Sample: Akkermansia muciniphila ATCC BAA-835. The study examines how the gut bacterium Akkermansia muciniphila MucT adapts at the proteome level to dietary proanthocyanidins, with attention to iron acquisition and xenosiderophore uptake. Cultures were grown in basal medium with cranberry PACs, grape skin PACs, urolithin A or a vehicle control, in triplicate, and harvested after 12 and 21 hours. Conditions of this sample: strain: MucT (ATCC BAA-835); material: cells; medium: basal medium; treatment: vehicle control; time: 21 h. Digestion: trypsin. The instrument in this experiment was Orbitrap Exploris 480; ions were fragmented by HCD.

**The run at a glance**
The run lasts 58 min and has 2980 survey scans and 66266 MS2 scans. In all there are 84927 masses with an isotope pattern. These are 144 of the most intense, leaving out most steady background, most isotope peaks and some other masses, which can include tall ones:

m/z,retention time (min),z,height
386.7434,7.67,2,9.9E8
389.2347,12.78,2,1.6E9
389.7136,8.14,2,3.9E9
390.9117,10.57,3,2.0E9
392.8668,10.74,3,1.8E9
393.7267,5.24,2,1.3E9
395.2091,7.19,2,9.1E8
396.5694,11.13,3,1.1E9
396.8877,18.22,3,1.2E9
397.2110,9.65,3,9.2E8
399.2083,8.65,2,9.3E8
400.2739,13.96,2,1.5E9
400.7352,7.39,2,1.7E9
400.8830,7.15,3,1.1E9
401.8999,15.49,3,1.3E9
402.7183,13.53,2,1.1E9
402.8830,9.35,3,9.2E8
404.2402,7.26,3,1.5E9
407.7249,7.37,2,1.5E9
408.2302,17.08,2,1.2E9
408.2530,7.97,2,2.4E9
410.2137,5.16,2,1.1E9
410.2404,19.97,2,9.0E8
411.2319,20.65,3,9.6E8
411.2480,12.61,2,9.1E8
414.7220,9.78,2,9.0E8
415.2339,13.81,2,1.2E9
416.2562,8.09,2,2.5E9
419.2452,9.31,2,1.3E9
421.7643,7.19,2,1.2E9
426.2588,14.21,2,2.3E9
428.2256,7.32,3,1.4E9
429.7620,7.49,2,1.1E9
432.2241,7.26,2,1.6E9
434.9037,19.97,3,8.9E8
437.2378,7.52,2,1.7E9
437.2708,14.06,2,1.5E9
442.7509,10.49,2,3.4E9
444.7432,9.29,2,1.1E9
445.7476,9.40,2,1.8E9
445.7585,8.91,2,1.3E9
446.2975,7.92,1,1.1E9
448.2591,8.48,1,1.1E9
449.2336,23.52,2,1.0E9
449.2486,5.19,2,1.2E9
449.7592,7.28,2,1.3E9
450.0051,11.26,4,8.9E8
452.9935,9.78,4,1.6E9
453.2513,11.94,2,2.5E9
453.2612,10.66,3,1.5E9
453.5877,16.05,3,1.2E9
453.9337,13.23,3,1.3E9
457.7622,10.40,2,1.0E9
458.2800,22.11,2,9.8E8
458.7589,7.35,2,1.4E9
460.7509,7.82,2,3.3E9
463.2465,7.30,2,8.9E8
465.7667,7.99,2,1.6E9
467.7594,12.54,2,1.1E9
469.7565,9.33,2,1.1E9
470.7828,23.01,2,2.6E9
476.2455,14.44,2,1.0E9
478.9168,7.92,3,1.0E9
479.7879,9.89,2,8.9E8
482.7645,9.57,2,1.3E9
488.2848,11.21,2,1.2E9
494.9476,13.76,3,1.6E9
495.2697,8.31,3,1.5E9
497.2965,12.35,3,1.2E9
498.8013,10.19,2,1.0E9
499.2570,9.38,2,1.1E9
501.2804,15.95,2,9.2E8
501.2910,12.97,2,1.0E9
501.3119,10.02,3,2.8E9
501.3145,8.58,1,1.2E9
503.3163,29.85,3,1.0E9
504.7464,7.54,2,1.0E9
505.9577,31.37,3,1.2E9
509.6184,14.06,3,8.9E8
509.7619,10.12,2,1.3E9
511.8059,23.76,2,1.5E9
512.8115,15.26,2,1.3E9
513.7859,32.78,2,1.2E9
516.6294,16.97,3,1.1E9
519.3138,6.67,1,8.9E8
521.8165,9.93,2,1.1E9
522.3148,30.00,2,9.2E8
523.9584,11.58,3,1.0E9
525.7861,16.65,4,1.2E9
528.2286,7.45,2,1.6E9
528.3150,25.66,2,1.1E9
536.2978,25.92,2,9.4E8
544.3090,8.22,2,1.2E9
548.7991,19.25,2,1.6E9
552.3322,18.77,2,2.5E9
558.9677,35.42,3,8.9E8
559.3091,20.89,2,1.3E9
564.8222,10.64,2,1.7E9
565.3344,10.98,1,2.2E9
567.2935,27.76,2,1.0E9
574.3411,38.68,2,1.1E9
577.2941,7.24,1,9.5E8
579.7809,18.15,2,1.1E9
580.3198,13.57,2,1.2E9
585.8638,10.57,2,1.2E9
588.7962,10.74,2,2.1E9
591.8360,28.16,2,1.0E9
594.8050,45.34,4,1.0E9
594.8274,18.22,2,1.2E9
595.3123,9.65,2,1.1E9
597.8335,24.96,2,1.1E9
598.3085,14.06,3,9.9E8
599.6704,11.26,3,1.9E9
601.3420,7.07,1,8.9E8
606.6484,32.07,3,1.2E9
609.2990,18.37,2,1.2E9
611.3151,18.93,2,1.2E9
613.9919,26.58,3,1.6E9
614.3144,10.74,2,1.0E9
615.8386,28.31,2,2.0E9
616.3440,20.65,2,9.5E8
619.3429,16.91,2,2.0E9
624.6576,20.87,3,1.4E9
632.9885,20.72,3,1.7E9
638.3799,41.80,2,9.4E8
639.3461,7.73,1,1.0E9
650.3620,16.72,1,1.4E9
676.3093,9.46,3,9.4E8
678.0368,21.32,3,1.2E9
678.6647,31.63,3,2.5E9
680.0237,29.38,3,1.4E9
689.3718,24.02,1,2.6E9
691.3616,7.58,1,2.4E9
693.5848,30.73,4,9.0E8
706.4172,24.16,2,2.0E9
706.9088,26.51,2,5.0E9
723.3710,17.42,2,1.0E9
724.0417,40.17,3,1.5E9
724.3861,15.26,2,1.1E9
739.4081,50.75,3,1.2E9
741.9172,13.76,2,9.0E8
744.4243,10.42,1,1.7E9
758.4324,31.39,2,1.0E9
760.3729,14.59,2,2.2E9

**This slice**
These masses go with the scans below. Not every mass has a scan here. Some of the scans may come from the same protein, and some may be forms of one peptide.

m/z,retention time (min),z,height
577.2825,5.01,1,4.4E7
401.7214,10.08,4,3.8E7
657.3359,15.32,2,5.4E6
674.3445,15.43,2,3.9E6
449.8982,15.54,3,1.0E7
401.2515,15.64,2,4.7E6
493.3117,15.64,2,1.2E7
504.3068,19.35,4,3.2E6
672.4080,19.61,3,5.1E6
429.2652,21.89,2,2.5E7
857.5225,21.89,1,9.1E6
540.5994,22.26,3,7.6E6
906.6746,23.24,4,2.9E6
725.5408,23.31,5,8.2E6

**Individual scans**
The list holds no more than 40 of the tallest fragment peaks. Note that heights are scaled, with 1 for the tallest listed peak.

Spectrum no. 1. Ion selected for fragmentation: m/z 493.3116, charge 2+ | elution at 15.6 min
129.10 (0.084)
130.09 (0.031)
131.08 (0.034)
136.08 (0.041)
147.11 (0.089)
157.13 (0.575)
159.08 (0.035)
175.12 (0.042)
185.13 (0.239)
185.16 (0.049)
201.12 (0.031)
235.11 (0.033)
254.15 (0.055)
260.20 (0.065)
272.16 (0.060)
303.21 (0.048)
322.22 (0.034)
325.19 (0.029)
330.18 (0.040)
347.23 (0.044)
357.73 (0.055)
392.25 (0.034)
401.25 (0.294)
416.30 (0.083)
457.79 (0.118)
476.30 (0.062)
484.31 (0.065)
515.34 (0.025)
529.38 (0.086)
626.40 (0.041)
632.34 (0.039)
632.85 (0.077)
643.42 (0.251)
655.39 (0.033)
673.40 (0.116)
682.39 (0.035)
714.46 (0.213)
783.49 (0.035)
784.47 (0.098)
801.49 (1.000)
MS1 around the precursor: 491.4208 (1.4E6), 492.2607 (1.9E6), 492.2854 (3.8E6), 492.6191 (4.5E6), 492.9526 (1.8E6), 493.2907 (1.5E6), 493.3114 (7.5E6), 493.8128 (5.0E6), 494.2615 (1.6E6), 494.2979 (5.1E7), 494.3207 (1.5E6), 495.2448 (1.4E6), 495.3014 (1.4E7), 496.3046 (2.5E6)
Top candidate: ALSANLIRK
Posterior probability: 0.99
Protein: HNH Cas9-type domain-containing protein (Amuc_2010, B2UP49)
What each peak is: 129.10 is y1-H2O, 130.09 is y1-NH3, 131.08 is SA-CO internal, 147.11 is y1, 157.13 is a2, 159.08 is SA internal, 185.13 is b2, 201.12 is LS internal, 254.15 is b3-H2O, 272.16 is b3, 303.21 is y2, 322.22 is y5^2, 325.19 is b4-H2O, 357.73 is y6^2, 392.25 is y7-H2O^2, 401.25 is y7^2, 416.30 is y3, 457.79 is y8^2, 484.31 is parent-H2O^2, 529.38 is y4, 626.40 is y5-NH3, 643.42 is y5, 714.46 is y6, 783.49 is y7-H2O, 784.47 is y7-NH3, 801.49 is y7

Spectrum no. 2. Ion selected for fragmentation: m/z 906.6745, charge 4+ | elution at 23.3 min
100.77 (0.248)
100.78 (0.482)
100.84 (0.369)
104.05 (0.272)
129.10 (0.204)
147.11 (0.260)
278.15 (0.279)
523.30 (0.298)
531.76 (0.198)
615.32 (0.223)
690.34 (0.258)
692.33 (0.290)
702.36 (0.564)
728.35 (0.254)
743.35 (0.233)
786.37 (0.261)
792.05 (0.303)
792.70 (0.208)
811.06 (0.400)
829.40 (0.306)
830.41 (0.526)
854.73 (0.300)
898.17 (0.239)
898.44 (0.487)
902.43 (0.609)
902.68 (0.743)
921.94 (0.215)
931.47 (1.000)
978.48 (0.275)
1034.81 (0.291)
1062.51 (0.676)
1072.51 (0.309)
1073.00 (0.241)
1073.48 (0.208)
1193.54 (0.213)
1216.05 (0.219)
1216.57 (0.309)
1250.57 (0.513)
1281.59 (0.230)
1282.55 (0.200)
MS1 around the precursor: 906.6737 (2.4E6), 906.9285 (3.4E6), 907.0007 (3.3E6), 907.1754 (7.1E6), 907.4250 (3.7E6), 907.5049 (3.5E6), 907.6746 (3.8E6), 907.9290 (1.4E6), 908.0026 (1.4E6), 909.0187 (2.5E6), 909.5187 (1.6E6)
Top candidate: GLSHKHQSQNHEAMKEIGMTEGMMTQSSHLMK
Posterior probability: 0.90
Protein: HNH Cas9-type domain-containing protein (Amuc_2010, B2UP49)
What each peak is: 104.05 is imm. M, 129.10 is y1-H2O, 147.11 is y1, 278.15 is y2, 523.30 is b5, 531.76 is y9^2, 615.32 is y5, 692.33 is b12^2, 702.36 is y6, 792.05 is b21^3, 811.06 is b22^3, 830.41 is y7, 854.73 is b23^3, 921.94 is b16^2, 931.47 is y8, 978.48 is b17^2, 1062.51 is y9, 1072.51 is b19^2, 1193.54 is y10, 1216.05 is b22^2, 1250.57 is y11, 1281.59 is b23^2

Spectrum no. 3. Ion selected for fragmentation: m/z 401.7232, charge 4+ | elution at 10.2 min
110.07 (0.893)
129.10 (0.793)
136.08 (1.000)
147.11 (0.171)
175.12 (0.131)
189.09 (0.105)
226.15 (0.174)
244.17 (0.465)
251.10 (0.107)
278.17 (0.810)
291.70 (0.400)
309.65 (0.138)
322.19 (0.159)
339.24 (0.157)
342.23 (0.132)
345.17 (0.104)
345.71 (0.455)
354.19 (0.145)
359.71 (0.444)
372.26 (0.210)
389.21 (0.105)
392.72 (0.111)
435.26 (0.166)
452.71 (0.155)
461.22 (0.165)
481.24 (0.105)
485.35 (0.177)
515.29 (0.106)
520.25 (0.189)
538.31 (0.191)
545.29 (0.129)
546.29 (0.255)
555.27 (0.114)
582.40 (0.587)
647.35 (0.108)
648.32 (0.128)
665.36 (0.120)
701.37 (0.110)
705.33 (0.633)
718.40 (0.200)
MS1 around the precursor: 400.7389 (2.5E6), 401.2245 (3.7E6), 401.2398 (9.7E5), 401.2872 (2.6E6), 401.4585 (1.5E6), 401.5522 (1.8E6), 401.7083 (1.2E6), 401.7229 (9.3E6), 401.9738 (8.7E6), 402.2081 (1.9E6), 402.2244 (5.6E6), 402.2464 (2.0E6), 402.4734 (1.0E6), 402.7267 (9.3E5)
Top candidate: KKEADYADTPLKPK
Posterior probability: 0.99
Protein: HNH Cas9-type domain-containing protein (Amuc_2010, B2UP49)
What each peak is: 129.10 is b2^2, 136.08 is imm. Y, 147.11 is y1, 226.15 is y2-H2O, 244.17 is y2, 291.70 is y5^2, 339.24 is PLK internal, 342.23 is y6^2, 372.26 is y3, 435.26 is y8^2, 452.71 is b8-NH3^2, 461.22 is b8^2, 485.35 is y4, 582.40 is y5

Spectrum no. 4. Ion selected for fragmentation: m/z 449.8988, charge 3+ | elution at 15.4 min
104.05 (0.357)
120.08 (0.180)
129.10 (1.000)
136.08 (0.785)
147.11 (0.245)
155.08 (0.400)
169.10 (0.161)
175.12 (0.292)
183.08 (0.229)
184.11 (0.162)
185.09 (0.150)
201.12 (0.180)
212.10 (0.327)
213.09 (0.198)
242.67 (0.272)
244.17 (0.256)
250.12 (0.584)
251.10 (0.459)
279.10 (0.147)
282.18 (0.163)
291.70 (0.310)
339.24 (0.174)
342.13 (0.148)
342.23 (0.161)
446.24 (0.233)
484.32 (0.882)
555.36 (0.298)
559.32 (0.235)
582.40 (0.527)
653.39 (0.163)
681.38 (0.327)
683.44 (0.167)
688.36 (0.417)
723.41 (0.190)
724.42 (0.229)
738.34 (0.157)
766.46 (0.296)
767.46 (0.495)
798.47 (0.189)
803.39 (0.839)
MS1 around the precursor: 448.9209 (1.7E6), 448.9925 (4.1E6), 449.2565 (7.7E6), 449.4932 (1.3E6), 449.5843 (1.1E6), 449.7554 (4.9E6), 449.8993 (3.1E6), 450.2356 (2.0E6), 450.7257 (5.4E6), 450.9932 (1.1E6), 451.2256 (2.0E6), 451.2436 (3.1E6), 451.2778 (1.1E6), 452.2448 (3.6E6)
Compared with scan 3, this peptide measures about 256.19 Da lighter. Recurring here: scan 3's y1, y2, y5^2 and y6^2.
Top candidate: EADYADTPLKPK
Posterior probability: 0.90
Protein: HNH Cas9-type domain-containing protein (Amuc_2010, B2UP49)
What each peak is: 129.10 is y1-H2O, 136.08 is imm. Y, 147.11 is y1, 183.08 is b2-H2O, 244.17 is y2, 291.70 is y5^2, 339.24 is PLK internal, 342.23 is y6^2, 683.44 is y6, 798.47 is y7

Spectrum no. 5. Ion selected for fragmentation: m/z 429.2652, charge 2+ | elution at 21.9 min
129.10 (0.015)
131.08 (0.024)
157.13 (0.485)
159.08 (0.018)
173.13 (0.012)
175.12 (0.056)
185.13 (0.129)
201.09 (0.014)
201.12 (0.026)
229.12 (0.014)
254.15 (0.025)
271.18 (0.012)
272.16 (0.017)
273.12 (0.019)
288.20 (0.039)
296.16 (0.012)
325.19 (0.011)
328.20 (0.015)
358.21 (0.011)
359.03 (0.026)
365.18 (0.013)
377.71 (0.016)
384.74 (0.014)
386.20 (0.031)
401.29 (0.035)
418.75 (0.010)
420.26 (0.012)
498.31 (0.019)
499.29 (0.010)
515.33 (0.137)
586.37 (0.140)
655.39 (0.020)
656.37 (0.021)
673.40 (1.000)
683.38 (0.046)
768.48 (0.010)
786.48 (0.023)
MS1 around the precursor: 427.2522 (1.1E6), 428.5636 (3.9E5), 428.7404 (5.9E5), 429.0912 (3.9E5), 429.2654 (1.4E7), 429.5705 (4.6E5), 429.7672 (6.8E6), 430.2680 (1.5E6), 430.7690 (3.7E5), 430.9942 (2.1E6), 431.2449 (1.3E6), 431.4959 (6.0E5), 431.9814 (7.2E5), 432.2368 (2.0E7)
Against scan 1, the neutral mass is about 128.09 Da lighter. Shared peaks include that scan's b2 and b3. Moved by the same mass: scan 1's y2 to 175.12 (y1 here), y3 to 288.20 (y2 here), y4 to 401.29 (y3 here), y5 to 515.33 (y4 here), y6 to 586.37 (y5 here).
Top candidate: ALSANLIR
Posterior probability: 0.99
Protein: HNH Cas9-type domain-containing protein (Amuc_2010, B2UP49)
What each peak is: 131.08 is SA-CO internal, 157.13 is a2, 159.08 is SA internal, 173.13 is LS-CO internal, 175.12 is y1, 185.13 is b2, 201.12 is LS internal, 254.15 is b3-H2O, 271.18 is y2-NH3, 272.16 is b3, 273.12 is SAN internal, 288.20 is y2, 325.19 is b4-H2O, 328.20 is y6-H2O^2, 384.74 is y7-H2O^2, 386.20 is LSAN internal, 401.29 is y3, 420.26 is parent-H2O^2, 498.31 is y4-NH3, 515.33 is y4, 586.37 is y5, 655.39 is y6-H2O, 656.37 is y6-NH3, 673.40 is y6, 768.48 is y7-H2O, 786.48 is y7

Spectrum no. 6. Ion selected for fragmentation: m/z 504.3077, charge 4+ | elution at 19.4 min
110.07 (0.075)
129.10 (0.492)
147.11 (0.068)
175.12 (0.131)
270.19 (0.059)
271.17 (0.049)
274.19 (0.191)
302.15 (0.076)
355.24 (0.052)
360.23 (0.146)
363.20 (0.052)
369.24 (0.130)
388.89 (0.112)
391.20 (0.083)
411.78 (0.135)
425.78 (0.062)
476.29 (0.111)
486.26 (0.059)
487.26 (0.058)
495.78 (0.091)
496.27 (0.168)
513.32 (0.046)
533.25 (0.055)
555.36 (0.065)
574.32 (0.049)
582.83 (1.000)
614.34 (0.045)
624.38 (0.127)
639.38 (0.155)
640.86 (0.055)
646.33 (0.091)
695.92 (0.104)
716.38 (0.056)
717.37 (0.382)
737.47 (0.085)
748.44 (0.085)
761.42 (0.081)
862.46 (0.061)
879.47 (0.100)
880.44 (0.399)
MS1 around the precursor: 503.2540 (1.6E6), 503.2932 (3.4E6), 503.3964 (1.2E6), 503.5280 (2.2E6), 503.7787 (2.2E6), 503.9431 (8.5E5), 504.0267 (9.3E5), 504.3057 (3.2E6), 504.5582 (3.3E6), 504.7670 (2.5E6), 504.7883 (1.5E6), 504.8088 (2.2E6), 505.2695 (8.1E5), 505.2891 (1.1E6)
Top candidate: RIPEKLIPQVRPVANQR
Posterior probability: 0.90
Protein: HNH Cas9-type domain-containing protein (Amuc_2010, B2UP49)
What each peak is: 175.12 is y1, 360.23 is b6-H2O^2, 369.24 is b6^2, 388.89 is y10^3, 425.78 is b7^2, 574.32 is y10-NH3^2, 582.83 is y10^2, 624.38 is b5, 639.38 is y11^2, 695.92 is y12^2, 737.47 is b6

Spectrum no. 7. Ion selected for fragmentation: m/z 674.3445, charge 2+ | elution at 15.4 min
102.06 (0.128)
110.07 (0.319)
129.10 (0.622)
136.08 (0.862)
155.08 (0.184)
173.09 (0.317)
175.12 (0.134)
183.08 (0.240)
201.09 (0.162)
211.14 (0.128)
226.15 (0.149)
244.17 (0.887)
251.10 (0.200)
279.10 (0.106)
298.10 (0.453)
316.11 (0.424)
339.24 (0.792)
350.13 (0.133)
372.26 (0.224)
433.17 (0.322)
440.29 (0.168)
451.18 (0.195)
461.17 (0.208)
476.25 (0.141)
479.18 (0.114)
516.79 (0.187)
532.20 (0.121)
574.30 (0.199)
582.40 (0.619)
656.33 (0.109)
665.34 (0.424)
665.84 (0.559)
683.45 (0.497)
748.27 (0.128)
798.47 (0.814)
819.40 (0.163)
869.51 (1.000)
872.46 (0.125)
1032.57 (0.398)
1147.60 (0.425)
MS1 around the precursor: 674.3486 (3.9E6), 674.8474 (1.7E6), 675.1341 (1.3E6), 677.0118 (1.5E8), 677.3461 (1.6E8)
The same neutral mass as scan 4, in a different charge state and at about the same time. The peaks in common include scan 4's y2, y6 and y7.
Top candidate: EADYADTPLKPK
Posterior probability: 0.99
Protein: HNH Cas9-type domain-containing protein (Amuc_2010, B2UP49)
What each peak is: 102.06 is a1, 129.10 is y1-H2O, 136.08 is imm. Y, 173.09 is a2, 183.08 is b2-H2O, 201.09 is b2, 211.14 is PL internal, 226.15 is y2-H2O, 244.17 is y2, 251.10 is DY-CO internal, 279.10 is DY internal, 298.10 is b3-H2O, 316.11 is b3, 339.24 is PLK internal, 350.13 is ADY internal, 372.26 is y3, 440.29 is TPLK internal, 451.18 is a4, 461.17 is b4-H2O, 479.18 is b4, 516.79 is y9^2, 532.20 is b5-H2O, 574.30 is y10^2, 582.40 is y5, 665.34 is parent-H2O^2, 665.84 is parent-H2O^2+i, 683.45 is y6, 798.47 is y7, 869.51 is y8, 1032.57 is y9, 1147.60 is y10

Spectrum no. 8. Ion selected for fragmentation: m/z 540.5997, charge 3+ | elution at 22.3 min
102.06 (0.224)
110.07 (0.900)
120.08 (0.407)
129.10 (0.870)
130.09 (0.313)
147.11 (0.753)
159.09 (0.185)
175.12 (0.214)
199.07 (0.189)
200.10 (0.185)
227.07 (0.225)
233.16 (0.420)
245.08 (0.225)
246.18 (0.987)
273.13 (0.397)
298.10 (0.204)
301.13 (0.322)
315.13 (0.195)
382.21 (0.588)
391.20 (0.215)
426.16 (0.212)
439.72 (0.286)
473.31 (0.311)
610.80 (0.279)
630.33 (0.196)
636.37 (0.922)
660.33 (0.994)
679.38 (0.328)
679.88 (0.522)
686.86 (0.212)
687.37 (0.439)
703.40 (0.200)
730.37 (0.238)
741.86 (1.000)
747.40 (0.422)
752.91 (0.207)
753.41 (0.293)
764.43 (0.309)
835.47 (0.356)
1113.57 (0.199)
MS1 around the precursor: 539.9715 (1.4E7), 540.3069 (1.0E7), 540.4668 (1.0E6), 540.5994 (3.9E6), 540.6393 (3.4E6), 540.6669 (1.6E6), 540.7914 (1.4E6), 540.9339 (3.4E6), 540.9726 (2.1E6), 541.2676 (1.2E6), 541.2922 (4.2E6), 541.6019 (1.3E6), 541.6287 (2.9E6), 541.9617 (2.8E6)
Top candidate: HYVLNDDGRMMLR
Posterior probability: 0.99
Protein: HNH Cas9-type domain-containing protein (Amuc_2010, B2UP49)
What each peak is: 110.07 is imm. H, 175.12 is y1, 273.13 is a2, 301.13 is b2, 382.21 is y6^2, 439.72 is y7^2, 610.80 is y10^2, 660.33 is y11^2, 741.86 is y12^2

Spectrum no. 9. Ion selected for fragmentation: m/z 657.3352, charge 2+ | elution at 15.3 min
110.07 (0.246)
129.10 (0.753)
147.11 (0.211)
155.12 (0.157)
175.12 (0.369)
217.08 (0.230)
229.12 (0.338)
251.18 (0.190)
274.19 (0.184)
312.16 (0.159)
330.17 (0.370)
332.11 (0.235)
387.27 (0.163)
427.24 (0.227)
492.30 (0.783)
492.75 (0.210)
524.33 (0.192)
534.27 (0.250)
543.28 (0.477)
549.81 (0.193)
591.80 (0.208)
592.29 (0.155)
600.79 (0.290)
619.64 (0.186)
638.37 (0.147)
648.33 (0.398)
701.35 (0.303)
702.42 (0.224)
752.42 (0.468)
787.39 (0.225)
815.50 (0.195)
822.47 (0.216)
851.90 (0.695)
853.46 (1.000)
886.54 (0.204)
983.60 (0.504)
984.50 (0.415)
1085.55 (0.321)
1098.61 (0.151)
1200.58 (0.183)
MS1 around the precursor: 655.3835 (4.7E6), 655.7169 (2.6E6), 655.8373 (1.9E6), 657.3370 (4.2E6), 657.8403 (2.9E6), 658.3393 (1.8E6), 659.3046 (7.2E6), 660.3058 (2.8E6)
Top candidate: LDTMTNNHLVR
Posterior probability: 0.99
Protein: HNH Cas9-type domain-containing protein (Amuc_2010, B2UP49)
What each peak is: 110.07 is imm. H, 175.12 is y1, 229.12 is b2, 274.19 is y2, 312.16 is b3-H2O, 330.17 is b3, 387.27 is y3, 427.24 is y7^2, 492.75 is y8^2, 524.33 is y4, 534.27 is y9-H2O^2, 543.28 is y9^2, 600.79 is y10^2, 638.37 is y5, 648.33 is parent-H2O^2, 752.42 is y6, 853.46 is y7, 984.50 is y8, 1085.55 is y9, 1200.58 is y10
Apparently also in the isolation window: TDDPALNAELKK, 2+, precursor 657.85. Ions: 147.11 is y1, 217.08 is b2, 332.11 is b3, 702.42 is y6, 815.50 is y7, 886.54 is y8, 1098.61 is y10

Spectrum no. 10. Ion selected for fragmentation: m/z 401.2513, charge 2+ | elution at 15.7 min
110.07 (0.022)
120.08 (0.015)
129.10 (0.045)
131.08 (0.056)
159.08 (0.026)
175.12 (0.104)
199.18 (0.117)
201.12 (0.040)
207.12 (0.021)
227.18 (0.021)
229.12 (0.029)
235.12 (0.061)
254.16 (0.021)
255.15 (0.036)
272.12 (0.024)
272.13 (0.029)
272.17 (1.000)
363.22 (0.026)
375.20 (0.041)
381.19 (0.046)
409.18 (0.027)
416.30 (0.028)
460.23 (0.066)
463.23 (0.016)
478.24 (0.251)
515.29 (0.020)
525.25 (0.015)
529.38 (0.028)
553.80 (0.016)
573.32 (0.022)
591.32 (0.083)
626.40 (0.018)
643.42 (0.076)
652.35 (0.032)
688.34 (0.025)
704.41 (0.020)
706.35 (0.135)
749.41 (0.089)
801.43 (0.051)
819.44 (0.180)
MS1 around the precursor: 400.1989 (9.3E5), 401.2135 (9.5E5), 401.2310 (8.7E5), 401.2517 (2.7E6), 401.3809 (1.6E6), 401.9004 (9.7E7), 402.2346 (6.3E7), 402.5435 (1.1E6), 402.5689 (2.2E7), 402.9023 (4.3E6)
Against scan 1, this peptide measures about 184.12 Da lighter. The two peak together, so the shorter may have broken off the longer in the ion source. Shared peaks include that scan's y3, y4 and y5.
Top candidate: SANLIRK
Posterior probability: 0.55
Protein: HNH Cas9-type domain-containing protein (Amuc_2010, B2UP49), if the peptide is right
What each peak is: 129.10 is y1-H2O, 131.08 is a2, 159.08 is b2, 416.30 is y3, 529.38 is y4, 626.40 is y5-NH3, 643.42 is y5

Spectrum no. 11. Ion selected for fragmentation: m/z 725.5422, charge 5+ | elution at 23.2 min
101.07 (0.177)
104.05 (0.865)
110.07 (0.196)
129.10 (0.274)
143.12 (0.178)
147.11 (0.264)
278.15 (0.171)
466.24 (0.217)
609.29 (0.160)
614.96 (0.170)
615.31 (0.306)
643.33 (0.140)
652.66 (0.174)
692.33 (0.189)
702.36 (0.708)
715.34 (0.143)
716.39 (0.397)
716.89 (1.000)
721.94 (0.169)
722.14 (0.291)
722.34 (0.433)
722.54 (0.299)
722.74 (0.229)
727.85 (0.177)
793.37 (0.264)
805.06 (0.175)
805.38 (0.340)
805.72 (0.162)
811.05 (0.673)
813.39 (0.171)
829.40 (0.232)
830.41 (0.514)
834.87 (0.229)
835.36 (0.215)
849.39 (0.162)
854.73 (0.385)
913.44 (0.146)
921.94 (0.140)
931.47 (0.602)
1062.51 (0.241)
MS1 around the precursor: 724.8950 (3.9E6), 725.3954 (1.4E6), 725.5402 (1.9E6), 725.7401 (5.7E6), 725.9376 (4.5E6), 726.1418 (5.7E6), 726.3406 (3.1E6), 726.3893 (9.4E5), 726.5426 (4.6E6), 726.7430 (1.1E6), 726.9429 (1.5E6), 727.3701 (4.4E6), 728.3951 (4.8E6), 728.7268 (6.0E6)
The same neutral mass as scan 2, in a different charge state and at about the same time. The peaks in common include that scan's b22^3, b23^3, y1, y2, y6, y7, y8 and y9.
Top candidate: GLSHKHQSQNHEAMKEIGMTEGMMTQSSHLMK
Posterior probability: 0.90
Protein: HNH Cas9-type domain-containing protein (Amuc_2010, B2UP49)
What each peak is: 101.07 is imm. Q, 104.05 is imm. M, 110.07 is imm. H, 129.10 is y1-H2O, 143.12 is a2, 147.11 is y1, 278.15 is y2, 466.24 is y8^2, 614.96 is b16^3, 643.33 is b6-NH3, 652.66 is b17^3, 692.33 is b12^2, 702.36 is y6, 715.34 is b19^3, 721.94 is parent-H2O^5, 722.14 is parent-NH3^5, 722.34 is parent-NH3^5+i, 722.54 is parent-NH3^5+2i, 722.74 is parent-NH3^5+3i, 727.85 is b13^2, 793.37 is b14^2, 811.05 is b22^3, 813.39 is y7-NH3, 830.41 is y7, 834.87 is y15^2, 854.73 is b23^3, 921.94 is b16^2, 931.47 is y8, 1062.51 is y9

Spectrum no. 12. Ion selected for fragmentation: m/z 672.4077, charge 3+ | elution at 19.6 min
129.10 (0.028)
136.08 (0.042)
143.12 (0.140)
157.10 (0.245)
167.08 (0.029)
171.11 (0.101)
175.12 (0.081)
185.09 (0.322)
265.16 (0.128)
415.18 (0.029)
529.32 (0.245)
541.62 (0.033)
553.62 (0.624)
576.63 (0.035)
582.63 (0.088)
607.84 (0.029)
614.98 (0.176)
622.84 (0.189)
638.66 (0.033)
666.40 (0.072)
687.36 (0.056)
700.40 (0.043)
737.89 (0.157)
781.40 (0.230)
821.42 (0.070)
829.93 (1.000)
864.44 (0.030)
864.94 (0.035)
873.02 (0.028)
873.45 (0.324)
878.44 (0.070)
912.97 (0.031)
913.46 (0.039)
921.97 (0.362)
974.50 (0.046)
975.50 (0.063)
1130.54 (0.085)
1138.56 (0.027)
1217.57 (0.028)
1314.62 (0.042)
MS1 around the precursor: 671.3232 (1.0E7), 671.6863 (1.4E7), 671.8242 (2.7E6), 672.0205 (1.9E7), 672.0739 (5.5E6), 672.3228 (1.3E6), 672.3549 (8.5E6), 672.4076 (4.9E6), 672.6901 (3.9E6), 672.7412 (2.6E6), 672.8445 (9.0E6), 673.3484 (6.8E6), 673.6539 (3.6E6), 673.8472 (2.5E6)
Top candidate: RIPEKLIPQVRPVANQR isolated at M+1
Posterior probability: 0.35
Protein: HNH Cas9-type domain-containing protein (Amuc_2010, B2UP49), if the peptide is right
What each peak is: 175.12 is y1, 529.32 is b9-H2O^2, 666.40 is parent-NH3^3, 873.02 is y15^2

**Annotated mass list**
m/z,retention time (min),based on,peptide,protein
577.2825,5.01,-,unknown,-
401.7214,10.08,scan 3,KKEADYADTPLKPK,HNH Cas9-type domain-containing protein (B2UP49)
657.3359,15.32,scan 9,LDTMTNNHLVR,HNH Cas9-type domain-containing protein (B2UP49)
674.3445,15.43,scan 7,EADYADTPLKPK,HNH Cas9-type domain-containing protein (B2UP49)
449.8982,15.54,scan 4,EADYADTPLKPK,HNH Cas9-type domain-containing protein (B2UP49)
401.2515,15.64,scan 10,SANLIRK (uncertain),"HNH Cas9-type domain-containing protein (B2UP49), if the peptide is right"
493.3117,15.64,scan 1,ALSANLIRK,HNH Cas9-type domain-containing protein (B2UP49)
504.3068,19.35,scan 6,RIPEKLIPQVRPVANQR,HNH Cas9-type domain-containing protein (B2UP49)
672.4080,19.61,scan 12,RIPEKLIPQVRPVANQR isolated at M+1 (only a guess),"HNH Cas9-type domain-containing protein (B2UP49), if the peptide is right"
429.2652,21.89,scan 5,ALSANLIR,HNH Cas9-type domain-containing protein (B2UP49)
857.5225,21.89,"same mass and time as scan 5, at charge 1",ALSANLIR,HNH Cas9-type domain-containing protein (B2UP49)
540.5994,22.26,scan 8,HYVLNDDGRMMLR,HNH Cas9-type domain-containing protein (B2UP49)
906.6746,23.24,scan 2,GLSHKHQSQNHEAMKEIGMTEGMMTQSSHLMK,HNH Cas9-type domain-containing protein (B2UP49)
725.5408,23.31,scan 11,GLSHKHQSQNHEAMKEIGMTEGMMTQSSHLMK,HNH Cas9-type domain-containing protein (B2UP49)

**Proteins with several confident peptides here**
- Scans 1, 2, 3, 4, 5, 6, 7, 8, 9 and 11: 8 peptides of HNH Cas9-type domain-containing protein (Amuc_2010, B2UP49). These scans cover residues 450-463, 529-539, 612-620, 738-769 and 863-892 of its 1101 residues. Scans 10 and 12 may belong here too.